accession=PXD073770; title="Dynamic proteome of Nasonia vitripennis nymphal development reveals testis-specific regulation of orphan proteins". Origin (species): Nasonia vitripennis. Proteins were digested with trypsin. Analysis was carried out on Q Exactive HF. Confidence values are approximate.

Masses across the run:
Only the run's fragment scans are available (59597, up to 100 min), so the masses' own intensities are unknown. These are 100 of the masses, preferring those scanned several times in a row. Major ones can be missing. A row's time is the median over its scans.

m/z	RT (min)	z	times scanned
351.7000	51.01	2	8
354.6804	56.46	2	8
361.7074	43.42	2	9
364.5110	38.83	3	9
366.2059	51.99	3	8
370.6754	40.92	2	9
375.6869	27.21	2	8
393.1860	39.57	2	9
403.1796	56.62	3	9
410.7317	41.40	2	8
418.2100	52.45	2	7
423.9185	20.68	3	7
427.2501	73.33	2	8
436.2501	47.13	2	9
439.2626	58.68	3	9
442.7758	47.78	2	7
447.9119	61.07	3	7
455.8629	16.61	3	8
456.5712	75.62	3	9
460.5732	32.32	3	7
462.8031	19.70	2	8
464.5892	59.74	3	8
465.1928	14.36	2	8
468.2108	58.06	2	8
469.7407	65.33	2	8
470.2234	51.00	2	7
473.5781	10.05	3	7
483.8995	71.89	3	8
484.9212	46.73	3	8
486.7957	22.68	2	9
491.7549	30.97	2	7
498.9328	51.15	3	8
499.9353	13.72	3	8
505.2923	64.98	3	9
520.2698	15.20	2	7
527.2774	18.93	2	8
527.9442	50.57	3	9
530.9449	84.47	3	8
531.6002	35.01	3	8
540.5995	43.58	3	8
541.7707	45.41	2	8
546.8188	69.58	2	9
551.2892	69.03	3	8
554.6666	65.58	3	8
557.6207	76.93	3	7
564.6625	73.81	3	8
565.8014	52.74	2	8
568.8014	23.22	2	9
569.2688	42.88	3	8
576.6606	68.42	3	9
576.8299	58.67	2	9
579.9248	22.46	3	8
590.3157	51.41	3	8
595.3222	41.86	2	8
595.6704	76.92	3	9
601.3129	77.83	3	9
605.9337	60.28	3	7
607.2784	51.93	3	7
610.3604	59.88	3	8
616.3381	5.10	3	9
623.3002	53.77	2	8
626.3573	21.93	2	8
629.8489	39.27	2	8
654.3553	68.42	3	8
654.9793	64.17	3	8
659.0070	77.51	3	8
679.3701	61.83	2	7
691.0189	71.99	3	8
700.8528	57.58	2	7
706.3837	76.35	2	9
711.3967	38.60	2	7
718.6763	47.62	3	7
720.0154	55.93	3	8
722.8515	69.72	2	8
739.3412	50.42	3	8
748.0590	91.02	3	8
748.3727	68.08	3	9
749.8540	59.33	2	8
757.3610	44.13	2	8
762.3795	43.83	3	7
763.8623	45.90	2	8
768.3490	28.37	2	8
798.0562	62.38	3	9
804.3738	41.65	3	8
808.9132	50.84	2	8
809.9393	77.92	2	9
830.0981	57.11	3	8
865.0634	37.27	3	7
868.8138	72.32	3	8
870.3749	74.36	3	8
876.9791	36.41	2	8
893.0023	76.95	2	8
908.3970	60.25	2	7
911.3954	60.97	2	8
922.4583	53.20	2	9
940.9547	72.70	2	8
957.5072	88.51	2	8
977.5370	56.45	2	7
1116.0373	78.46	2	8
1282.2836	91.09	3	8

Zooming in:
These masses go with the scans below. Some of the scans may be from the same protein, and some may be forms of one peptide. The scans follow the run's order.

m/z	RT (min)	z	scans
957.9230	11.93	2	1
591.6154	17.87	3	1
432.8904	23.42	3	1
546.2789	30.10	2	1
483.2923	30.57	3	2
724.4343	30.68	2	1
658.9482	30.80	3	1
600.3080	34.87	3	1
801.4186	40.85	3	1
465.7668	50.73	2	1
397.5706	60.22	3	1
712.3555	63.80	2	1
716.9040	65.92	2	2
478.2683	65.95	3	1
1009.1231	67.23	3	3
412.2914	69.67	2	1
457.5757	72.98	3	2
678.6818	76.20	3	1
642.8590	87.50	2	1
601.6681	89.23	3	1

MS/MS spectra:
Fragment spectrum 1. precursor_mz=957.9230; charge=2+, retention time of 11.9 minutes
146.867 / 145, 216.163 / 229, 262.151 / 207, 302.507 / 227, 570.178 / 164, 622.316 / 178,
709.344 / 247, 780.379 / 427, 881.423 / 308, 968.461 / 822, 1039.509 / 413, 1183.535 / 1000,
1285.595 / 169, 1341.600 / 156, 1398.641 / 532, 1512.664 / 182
Call: SNSNNGGTGSASTASSSSVSR
Reliability: secure
Could also be: n/a
From: Ubiquitin-like protein 7 (100123285, A0A7M7H9U3)
Assigned peaks:
ion	m/z
y2	262.151
y6	622.316
y7	709.344
y8	780.379
y9	881.423
y10	968.461
y11	1039.509
y13	1183.535
y15	1341.600
y16	1398.641
y17	1512.664

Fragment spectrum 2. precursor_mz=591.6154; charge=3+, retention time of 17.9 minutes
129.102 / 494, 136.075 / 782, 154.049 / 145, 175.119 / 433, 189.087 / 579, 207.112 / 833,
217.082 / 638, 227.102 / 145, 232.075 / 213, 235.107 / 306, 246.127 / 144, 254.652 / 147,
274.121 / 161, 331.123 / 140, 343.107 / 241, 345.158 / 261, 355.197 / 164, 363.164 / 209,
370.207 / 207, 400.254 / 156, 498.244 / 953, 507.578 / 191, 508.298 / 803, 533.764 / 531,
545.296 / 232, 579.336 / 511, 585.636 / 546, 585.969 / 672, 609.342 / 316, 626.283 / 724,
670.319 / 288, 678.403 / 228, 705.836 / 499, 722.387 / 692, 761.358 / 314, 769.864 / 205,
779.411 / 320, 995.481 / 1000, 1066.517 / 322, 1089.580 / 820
Call: AYQAC[Carbamidomethyl]IAPGSKPGHC[Carbamidomethyl]R
Reliability: probable
Could also be: n/a
From: Peptidase S1 domain-containing protein (100120125, A0A7M6US69)
Assigned peaks:
ion	m/z
imm(Y)	136.075
y1	175.119
a2	207.112
internal AC[Carbamidomethyl]	232.075
b2	235.107
internal C[Carbamidomethyl]I-CO	246.127
internal C[Carbamidomethyl]I	274.121
b3-H2O	345.158
b3	363.164
internal PGSK	370.207
y9++	498.244
y10++	533.764
y5	626.283
y12++	670.319
y13++	705.836
y14-NH3++	761.358
y14++	769.864
y9	995.481
y10	1066.517
Probable co-eluting peptide: SENPEKPGQEVAPVHR, charge 3, m/z 591.97; its peaks: b2 217.082, b3 331.123, y4 508.298, y5 579.336, y6 678.403, y10 1089.580

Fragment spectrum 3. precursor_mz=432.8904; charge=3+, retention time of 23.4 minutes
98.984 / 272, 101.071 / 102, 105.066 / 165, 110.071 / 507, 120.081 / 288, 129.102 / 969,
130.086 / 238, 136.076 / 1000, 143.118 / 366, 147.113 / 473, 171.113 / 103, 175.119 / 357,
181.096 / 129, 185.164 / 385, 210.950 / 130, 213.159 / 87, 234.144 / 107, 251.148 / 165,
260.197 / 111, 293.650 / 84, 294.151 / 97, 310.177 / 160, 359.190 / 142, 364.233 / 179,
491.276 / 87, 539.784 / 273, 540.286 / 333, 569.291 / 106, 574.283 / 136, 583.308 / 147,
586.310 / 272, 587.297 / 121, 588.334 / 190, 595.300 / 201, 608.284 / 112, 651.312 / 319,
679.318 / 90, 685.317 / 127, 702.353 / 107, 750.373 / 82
Call: IHNSYVATTYK
Reliability: probable
Could also be: n/a
From: Peptidase S1 domain-containing protein (100120125, A0A7M6US69)
Assigned peaks:
ion	m/z
imm(H)	110.071
y1-H2O	129.102
y1-NH3	130.086
imm(Y)	136.076
y1	147.113
b2	251.148
y2	310.177
y5	583.308

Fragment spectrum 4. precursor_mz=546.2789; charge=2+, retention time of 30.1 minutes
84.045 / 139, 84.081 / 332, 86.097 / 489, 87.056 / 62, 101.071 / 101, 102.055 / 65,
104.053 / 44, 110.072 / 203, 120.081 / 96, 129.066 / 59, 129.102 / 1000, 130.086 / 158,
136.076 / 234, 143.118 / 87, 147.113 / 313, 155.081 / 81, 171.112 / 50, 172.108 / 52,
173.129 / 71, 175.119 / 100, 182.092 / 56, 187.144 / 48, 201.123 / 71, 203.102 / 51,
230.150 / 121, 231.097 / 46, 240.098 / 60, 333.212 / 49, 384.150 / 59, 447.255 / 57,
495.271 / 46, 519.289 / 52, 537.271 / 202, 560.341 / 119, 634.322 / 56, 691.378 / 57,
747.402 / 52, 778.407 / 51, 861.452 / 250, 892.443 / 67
Call: QANSMLNSVK
Reliability: secure
Could also be: n/a
From: Oxysterol-binding protein (A0A7M7QYC6)
Assigned peaks:
ion	m/z
imm(Q-NH3)	84.045
imm(K-NH3)	84.081
imm(L/I)	86.097
imm(N)	87.056
a1	101.071
imm(M)	104.053
y1-H2O	129.102
y1-NH3	130.086
y1	147.113
a2	172.108
b2-H2O	182.092
y3	333.212
b4-NH3	384.150
y4	447.255
prec-H2O++	537.271
y5	560.341
y6	691.378
y7	778.407
y8	892.443

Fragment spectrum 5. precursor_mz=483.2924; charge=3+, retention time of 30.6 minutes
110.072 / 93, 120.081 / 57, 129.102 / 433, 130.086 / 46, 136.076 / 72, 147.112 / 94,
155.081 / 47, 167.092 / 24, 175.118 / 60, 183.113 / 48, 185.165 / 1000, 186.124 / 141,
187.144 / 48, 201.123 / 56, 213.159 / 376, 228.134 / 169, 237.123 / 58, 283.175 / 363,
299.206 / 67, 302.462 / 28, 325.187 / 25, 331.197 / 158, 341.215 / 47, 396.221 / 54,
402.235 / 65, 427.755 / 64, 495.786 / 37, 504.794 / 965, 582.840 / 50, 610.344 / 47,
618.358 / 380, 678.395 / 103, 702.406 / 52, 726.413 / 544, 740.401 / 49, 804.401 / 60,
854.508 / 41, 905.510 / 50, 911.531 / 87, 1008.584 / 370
Call: LVAGVPGKPVQAPSK
Reliability: secure
Could also be: n/a
From: Peptidase S1 domain-containing protein (100120125, A0A7M6US69)
Assigned peaks:
ion	m/z
y1-H2O	129.102
y1-NH3	130.086
y1	147.112
internal PG	155.081
a2	185.165
internal GK	186.124
b2	213.159
internal VQ	228.134
internal PGK	283.175
internal PVQ	325.187
y3	331.197
b4	341.215
internal PVQA	396.221
y4	402.235
y8++	427.755
y10-H2O++	495.786
y10++	504.794
y12++	582.840
y13++	618.358
y7	726.413
y8	854.508
y9	911.531
y10	1008.584

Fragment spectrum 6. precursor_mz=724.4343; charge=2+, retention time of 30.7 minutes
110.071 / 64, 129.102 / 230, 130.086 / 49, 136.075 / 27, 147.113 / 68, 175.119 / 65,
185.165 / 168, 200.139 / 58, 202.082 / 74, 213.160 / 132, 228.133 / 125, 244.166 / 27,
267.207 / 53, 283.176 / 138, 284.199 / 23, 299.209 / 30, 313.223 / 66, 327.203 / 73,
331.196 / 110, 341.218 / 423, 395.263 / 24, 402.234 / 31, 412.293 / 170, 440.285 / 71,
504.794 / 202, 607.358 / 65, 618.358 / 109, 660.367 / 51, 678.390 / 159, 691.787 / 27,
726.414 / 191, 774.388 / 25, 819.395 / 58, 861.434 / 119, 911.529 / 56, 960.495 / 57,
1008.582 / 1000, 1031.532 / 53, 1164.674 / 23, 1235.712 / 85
Same neutral mass as scan 5, in a different charge state and at about the same time. Recurring here: scan 5's y1, y3, y4, y7, y9, y10, y10++ and y13++.
Call: LVAGVPGKPVQAPSK
Reliability: secure
Could also be: n/a
From: Peptidase S1 domain-containing protein (100120125, A0A7M6US69)
Assigned peaks:
ion	m/z
y1-H2O	129.102
y1-NH3	130.086
y1	147.113
a2	185.165
internal VQ-CO	200.139
b2	213.160
internal VQ	228.133
internal PGK	283.176
b3	284.199
a4	313.223
internal VAGV	327.203
y3	331.196
b4	341.218
y4	402.234
a5	412.293
b5	440.285
y10++	504.794
internal PGKPVQ	607.358
y13++	618.358
y7	726.414
y9	911.529
y10	1008.582
y12	1164.674
y13	1235.712

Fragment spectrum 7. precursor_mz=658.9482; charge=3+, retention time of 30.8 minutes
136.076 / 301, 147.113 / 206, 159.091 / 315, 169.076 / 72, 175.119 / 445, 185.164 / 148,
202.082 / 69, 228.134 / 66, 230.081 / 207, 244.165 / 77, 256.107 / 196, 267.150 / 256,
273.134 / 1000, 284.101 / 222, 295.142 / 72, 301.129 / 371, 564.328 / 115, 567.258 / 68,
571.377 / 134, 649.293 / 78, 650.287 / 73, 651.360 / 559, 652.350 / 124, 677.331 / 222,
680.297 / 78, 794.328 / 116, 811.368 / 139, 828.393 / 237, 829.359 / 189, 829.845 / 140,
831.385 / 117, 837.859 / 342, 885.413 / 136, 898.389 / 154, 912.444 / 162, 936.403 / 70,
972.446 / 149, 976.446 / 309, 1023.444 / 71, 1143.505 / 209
Call: no reliable match

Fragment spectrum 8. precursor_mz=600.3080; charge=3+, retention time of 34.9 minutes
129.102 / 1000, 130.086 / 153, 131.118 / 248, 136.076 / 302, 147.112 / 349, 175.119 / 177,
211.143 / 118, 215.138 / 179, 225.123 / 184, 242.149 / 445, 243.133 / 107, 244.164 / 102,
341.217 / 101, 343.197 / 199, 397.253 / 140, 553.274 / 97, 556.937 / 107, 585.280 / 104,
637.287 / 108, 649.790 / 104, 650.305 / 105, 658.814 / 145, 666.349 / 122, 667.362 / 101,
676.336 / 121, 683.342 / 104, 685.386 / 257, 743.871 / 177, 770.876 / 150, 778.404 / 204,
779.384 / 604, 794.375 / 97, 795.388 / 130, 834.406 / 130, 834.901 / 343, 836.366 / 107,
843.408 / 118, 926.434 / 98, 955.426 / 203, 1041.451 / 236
Call: IQAGLFKDDQGNDHLK
Reliability: secure
Could also be: n/a
From: Uncharacterized protein (100123404, A0A7M7G8C6)
Assigned peaks:
ion	m/z
y1-H2O	129.102
y1-NH3	130.086
y1	147.112
b2-NH3	225.123
b2	242.149
y3	397.253
y10++	585.280
y11-NH3++	650.305
y11++	658.814
y6	683.342
y13++	743.871
y14-NH3++	770.876
y14++	779.384
y7-NH3	794.375
y15-H2O++	834.406
y15-NH3++	834.901
y15++	843.408
y8	926.434
y9	1041.451

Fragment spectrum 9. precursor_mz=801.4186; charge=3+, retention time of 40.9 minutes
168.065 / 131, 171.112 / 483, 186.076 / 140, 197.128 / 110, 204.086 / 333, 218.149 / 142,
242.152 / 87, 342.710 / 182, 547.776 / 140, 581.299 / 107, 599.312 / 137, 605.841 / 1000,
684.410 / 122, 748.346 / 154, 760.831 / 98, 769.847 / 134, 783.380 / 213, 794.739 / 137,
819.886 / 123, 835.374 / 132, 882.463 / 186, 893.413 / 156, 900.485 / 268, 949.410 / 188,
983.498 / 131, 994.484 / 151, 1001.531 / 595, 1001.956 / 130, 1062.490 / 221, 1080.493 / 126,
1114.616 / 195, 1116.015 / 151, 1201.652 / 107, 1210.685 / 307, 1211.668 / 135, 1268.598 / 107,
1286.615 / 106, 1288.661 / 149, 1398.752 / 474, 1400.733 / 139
Call: EAERIPSVTESSLTTDNRPVAK isolated at M+2
Reliability: probable
Could also be: n/a
From: Oxysterol-binding protein (A0A7M7QYC6)
Assigned peaks:
ion	m/z
y2	218.149
y6++	342.710
b10-H2O++	547.776
b5-H2O	581.299
b5	599.312
y6	684.410
prec-H2O+++	794.739
b8	882.463
y8	900.485
b9	983.498
y9	1001.531
y10	1114.616
y11	1201.652
b12-H2O	1268.598
b12	1286.615

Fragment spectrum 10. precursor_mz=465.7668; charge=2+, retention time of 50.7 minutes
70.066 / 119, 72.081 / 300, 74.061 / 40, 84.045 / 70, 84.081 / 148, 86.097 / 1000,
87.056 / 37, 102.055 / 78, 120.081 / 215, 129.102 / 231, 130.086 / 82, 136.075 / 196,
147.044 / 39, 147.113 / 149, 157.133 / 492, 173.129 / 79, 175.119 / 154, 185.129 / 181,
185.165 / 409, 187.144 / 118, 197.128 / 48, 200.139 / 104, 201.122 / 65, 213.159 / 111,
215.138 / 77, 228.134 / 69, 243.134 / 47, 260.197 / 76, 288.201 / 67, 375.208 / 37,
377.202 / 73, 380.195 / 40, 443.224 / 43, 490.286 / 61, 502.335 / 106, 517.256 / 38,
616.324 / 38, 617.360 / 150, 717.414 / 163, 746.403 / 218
Call: ALEDTILR
Reliability: secure
Could also be: n/a
From: Oxysterol-binding protein (A0A7M7QYC6)
Assigned peaks:
ion	m/z
imm(T)	74.061
imm(E-H2O)	84.045
imm(L/I)	86.097
imm(E)	102.055
a2	157.133
y1	175.119
b2	185.129
internal TI-CO	187.144
internal TI-H2O	197.128
internal TI	215.138
internal LE	243.134
y2	288.201
y4	502.335
y5	617.360
y6	746.403

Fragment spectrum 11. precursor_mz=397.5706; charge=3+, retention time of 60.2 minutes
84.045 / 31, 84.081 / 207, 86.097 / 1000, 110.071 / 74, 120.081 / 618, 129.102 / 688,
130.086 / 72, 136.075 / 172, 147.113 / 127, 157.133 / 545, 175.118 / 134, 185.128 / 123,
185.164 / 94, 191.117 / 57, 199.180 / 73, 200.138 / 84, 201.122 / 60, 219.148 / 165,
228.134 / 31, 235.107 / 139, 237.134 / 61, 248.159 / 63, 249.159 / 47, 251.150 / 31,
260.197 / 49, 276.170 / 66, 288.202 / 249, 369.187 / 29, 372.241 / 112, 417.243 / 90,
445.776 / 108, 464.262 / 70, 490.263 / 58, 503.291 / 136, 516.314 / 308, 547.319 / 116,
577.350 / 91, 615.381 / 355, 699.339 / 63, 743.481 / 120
Call: ALDFKVVEIR isolated at M+1
Reliability: secure
Could also be: n/a
From: Peptidase S1 domain-containing protein (100120125, A0A7M6US69)
Assigned peaks:
ion	m/z
imm(E-H2O)	84.045
imm(K-NH3)	84.081
imm(L/I)	86.097
imm(F)	120.081
a2	157.133
y1	175.118
b2	185.128
internal FK	276.170
y2	288.202
y6++	372.241
y3	417.243
y7++	445.776
internal DFKV	490.263
y8++	503.291
y4	516.314
y5	615.381
y6	743.481

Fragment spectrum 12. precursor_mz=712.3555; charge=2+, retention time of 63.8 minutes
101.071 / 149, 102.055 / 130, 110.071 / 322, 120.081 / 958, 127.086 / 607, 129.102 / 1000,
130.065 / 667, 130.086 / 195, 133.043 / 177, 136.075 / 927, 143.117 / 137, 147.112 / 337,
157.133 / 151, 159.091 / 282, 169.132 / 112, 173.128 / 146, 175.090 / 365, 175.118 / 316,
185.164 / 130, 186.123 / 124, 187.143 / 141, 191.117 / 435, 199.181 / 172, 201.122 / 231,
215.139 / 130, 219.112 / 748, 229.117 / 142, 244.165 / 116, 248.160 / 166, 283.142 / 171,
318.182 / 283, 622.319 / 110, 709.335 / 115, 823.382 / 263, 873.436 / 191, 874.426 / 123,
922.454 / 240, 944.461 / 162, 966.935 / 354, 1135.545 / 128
Call: WTNVVNGWQYR isolated at M+1
Reliability: favoured
Could also be: n/a
From: Oxysterol-binding protein (A0A7M7QYC6), if the peptide is right
Assigned peaks:
ion	m/z
imm(Q)	101.071
imm(Y)	136.075
imm(W)	159.091
y1	175.118
y5	709.335
y6	823.382
y7	922.454
y9	1135.545

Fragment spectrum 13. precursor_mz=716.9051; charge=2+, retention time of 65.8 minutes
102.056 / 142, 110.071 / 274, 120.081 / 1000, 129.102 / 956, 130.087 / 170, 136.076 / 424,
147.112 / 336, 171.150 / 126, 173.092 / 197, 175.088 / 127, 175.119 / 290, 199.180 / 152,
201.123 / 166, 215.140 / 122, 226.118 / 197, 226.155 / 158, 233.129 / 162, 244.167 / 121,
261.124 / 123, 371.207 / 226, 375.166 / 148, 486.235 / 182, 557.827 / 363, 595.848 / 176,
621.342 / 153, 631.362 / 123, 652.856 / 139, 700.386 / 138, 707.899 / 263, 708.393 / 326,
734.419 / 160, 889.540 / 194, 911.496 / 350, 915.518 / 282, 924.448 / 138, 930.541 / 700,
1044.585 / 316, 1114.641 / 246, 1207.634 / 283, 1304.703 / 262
Call: KPYNPVLGEIFR
Reliability: probable
Could also be: n/a
From: Oxysterol-binding protein (A0A7M7QYC6)
Assigned peaks:
ion	m/z
imm(E)	102.056
imm(F)	120.081
imm(Y)	136.076
y1	175.119
b2	226.155
internal PY-CO	233.129
internal PY	261.124
b3-H2O	371.207
internal PYN	375.166
b4-NH3	486.235
y5	621.342
y11++	652.856
prec-H2O++	707.899
prec-NH3++	708.393
y6	734.419
y8	930.541
y9	1044.585
y11	1304.703

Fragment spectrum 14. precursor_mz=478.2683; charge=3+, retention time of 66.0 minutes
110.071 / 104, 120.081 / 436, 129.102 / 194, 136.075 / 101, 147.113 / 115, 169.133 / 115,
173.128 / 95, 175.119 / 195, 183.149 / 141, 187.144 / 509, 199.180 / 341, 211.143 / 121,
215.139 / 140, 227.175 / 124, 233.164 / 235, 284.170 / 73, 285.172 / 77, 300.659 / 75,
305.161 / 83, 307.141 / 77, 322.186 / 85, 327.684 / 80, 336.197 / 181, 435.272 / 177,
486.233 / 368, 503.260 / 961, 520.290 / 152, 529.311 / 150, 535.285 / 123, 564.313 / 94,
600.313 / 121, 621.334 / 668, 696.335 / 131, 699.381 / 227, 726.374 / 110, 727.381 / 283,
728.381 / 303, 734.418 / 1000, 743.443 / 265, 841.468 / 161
The same neutral mass as scan 13, at another charge and at about the same time. The peaks in common include that scan's y1, y5 and y6.
Call: KPYNPVLGEIFR
Reliability: secure
Could also be: n/a
From: Oxysterol-binding protein (A0A7M7QYC6)
Assigned peaks:
ion	m/z
imm(F)	120.081
imm(Y)	136.075
y1	175.119
b5++	300.659
y2-NH3	305.161
y2	322.186
y3	435.272
b4-NH3	486.233
b4	503.260
y4	564.313
b5	600.313
y5	621.334
b6	699.381
y6	734.418

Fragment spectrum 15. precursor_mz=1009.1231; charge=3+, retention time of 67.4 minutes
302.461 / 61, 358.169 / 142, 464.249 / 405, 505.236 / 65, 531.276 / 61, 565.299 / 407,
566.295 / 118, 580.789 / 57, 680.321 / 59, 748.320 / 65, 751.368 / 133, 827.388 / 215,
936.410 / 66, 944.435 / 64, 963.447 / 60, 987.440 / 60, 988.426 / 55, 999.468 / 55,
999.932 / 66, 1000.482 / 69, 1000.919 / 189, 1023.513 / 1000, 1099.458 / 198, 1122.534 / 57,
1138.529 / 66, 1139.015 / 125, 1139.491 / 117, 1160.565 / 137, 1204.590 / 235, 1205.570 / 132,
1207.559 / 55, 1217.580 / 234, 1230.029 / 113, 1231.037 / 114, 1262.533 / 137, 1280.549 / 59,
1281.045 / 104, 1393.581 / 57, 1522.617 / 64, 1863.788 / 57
Call: no reliable match
Seems to contain ions of: KNDFNESTYYMEGNLGHPVFDTPYGK, charge 3, m/z 1008.46; its peaks: y4 464.249, y5 565.299, y6 680.321, y7 827.388, b8 936.410, y9 1023.513, b10 1262.533, b11 1393.581, b12 1522.617, b16 1863.788

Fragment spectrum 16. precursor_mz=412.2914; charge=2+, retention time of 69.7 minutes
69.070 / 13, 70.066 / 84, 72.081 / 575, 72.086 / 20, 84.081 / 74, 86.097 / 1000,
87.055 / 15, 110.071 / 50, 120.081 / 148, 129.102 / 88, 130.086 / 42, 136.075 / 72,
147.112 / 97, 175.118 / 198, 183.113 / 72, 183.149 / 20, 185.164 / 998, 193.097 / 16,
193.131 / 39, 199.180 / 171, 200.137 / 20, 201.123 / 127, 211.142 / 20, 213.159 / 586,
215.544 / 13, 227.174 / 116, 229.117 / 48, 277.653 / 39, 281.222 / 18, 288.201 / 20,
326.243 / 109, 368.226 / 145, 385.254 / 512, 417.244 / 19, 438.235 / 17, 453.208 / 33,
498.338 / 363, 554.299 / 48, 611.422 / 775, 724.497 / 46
Call: VLLLPIR
Reliability: secure
Could also be: n/a
From: Uncharacterized protein (100123404, A0A7M7G8C6)
Assigned peaks:
ion	m/z
imm(P)	70.066
imm(V)	72.081
imm(L/I)	86.097
y1	175.118
internal LP-CO	183.149
a2	185.164
internal LL-CO	199.180
internal LP	211.142
b2	213.159
internal LL	227.174
y2	288.201
b3	326.243
y3-NH3	368.226
y3	385.254
y4	498.338
y5	611.422

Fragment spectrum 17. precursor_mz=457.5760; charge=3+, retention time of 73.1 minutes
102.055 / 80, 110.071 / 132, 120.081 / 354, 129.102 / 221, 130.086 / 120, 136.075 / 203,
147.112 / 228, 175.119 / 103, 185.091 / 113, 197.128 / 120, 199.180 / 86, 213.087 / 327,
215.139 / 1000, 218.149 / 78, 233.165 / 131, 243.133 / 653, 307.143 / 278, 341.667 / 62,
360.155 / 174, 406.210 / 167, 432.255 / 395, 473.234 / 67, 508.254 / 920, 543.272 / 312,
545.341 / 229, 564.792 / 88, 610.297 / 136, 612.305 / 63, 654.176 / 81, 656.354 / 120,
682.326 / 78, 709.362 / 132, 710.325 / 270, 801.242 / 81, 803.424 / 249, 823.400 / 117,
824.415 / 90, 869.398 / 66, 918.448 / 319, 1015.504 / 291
Call: IELPDFIHVC[Carbamidomethyl]K
Reliability: secure
Could also be: n/a
From: Uncharacterized protein (100123404, A0A7M7G8C6)
Assigned peaks:
ion	m/z
imm(E)	102.055
imm(H)	110.071
imm(F)	120.081
y1-H2O	129.102
y1-NH3	130.086
y1	147.112
internal PD-CO	185.091
internal PD	213.087
a2	215.139
b2	243.133
y2	307.143
internal PDF	360.155
y3	406.210
y8++	508.254
y4	543.272
y9++	564.792
internal PDFIH	610.297
y5	656.354
internal PDFIHV	709.362
y6	803.424
y7	918.448
y8	1015.504

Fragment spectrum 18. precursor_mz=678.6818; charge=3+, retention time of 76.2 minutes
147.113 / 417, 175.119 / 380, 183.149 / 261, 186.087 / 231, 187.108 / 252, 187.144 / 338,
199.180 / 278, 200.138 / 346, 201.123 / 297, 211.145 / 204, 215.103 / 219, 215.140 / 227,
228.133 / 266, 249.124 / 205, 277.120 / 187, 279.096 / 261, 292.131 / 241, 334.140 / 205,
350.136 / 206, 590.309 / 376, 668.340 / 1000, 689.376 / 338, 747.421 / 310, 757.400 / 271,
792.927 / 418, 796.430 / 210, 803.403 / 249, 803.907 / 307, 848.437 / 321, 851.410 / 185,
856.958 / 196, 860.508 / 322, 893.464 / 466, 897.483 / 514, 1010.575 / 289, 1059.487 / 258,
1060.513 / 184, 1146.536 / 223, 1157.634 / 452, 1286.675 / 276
Call: TGYQANIEFLTKPFYGGK
Reliability: secure
Could also be: n/a
From: Oxysterol-binding protein (A0A7M7QYC6)
Assigned peaks:
ion	m/z
y1	147.113
y2-NH3	187.108
y6	668.340
y13++	757.400
y14++	792.927
y7	796.430
y15-NH3++	848.437
y15++	856.958
y8	897.483
y9	1010.575
y10	1157.634
y11	1286.675
Probable co-eluting peptide: GEFEGFVAMVNR, charge 2, m/z 678.32; its peaks: y1 175.119, b3 334.140, y5 590.309, y6 689.376, y8 893.464

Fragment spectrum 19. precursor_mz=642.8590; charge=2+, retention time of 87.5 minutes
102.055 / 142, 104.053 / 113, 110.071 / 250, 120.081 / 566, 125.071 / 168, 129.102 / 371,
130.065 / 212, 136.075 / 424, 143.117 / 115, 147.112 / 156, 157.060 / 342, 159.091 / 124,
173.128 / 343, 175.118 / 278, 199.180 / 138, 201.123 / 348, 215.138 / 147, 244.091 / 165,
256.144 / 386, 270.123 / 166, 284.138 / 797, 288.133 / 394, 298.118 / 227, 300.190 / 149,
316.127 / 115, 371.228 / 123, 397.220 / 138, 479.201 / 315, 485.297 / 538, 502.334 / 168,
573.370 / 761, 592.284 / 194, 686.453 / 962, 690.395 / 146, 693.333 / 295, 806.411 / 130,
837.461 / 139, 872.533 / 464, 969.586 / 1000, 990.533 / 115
Call: EWPWIATILR
Reliability: secure
Could also be: n/a
From: Peptidase S1 domain-containing protein (100120125, A0A7M6US69)
Assigned peaks:
ion	m/z
a1	102.055
imm(W)	159.091
y1	175.118
internal TI	215.138
internal WP-CO	256.144
internal WP	284.138
a2	288.133
b2-H2O	298.118
b2	316.127
internal PWI	397.220
y8++	485.297
y4	502.334
y5	573.370
y6	686.453
y7	872.533
y8	969.586

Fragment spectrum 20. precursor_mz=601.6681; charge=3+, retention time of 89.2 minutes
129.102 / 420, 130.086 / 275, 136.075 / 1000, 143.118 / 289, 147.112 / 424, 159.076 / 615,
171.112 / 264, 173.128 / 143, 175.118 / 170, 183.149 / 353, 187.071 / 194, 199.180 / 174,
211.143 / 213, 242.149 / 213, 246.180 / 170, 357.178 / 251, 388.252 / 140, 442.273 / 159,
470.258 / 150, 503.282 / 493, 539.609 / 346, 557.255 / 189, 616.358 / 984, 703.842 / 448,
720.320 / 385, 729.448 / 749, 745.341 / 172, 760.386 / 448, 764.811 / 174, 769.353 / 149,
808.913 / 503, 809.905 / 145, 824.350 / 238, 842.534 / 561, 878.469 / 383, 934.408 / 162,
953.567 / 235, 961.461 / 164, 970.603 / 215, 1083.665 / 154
Call: VAEADAYLQLLIDQIK
Reliability: secure
Could also be: n/a
From: Oxysterol-binding protein (A0A7M7QYC6)
Assigned peaks:
ion	m/z
y1-H2O	129.102
y1-NH3	130.086
imm(Y)	136.075
a2	143.118
y1	147.112
internal AD-CO	159.076
b2	171.112
internal AD	187.071
internal LQ	242.149
internal IDQ	357.178
y3	388.252
internal LIDQ	470.258
y4	503.282
b6	557.255
y5	616.358
b7	720.320
y6	729.448
y7	842.534
y8-NH3	953.567
b9	961.461
y8	970.603
y9	1083.665

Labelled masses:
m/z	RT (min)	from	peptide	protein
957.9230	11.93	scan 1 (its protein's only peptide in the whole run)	SNSNNGGTGSASTASSSSVSR	Ubiquitin-like protein 7 (A0A7M7H9U3) (rests on one peptide)
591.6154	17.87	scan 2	AYQAC[Carbamidomethyl]IAPGSKPGHC[Carbamidomethyl]R	Peptidase S1 domain-containing protein (A0A7M6US69)
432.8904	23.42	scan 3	IHNSYVATTYK	Peptidase S1 domain-containing protein (A0A7M6US69)
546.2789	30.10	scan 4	QANSMLNSVK	Oxysterol-binding protein (A0A7M7QYC6)
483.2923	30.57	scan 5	LVAGVPGKPVQAPSK	Peptidase S1 domain-containing protein (A0A7M6US69)
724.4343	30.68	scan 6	LVAGVPGKPVQAPSK	Peptidase S1 domain-containing protein (A0A7M6US69)
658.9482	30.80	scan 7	unlabelled	-
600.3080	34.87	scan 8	IQAGLFKDDQGNDHLK	Uncharacterized protein (A0A7M7G8C6)
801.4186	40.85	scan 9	EAERIPSVTESSLTTDNRPVAK isolated at M+2	Oxysterol-binding protein (A0A7M7QYC6)
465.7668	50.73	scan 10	ALEDTILR	Oxysterol-binding protein (A0A7M7QYC6)
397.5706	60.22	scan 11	ALDFKVVEIR isolated at M+1	Peptidase S1 domain-containing protein (A0A7M6US69)
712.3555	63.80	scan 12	WTNVVNGWQYR isolated at M+1 (uncertain)	Oxysterol-binding protein (A0A7M7QYC6), if the peptide is right
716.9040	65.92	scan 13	KPYNPVLGEIFR	Oxysterol-binding protein (A0A7M7QYC6)
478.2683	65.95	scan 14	KPYNPVLGEIFR	Oxysterol-binding protein (A0A7M7QYC6)
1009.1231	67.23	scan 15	unlabelled	-
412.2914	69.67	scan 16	VLLLPIR	Uncharacterized protein (A0A7M7G8C6)
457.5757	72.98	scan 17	IELPDFIHVC[Carbamidomethyl]K	Uncharacterized protein (A0A7M7G8C6)
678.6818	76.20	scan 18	TGYQANIEFLTKPFYGGK	Oxysterol-binding protein (A0A7M7QYC6)
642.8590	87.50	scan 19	EWPWIATILR	Peptidase S1 domain-containing protein (A0A7M6US69)
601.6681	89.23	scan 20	VAEADAYLQLLIDQIK	Oxysterol-binding protein (A0A7M7QYC6)

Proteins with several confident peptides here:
- Scans 2, 3, 5, 6, 11 and 19: 5 peptides of Peptidase S1 domain-containing protein (100120125, A0A7M6US69). These scans cover residues 51-81, 187-196 and 244-264 of its 409 residues.
- Scans 4, 9, 10, 13, 14, 18 and 20: 6 peptides of Oxysterol-binding protein (A0A7M7QYC6). These scans cover residues 105-112, 133-148, 174-183, 301-322, 437-448 and 570-587 of its 748 residues. Scan 12 may belong here too.
- Scans 8, 16 and 17: 3 peptides of Uncharacterized protein (100123404, A0A7M7G8C6). These scans cover residues 21-31, 131-137 and 155-170 of its 248 residues.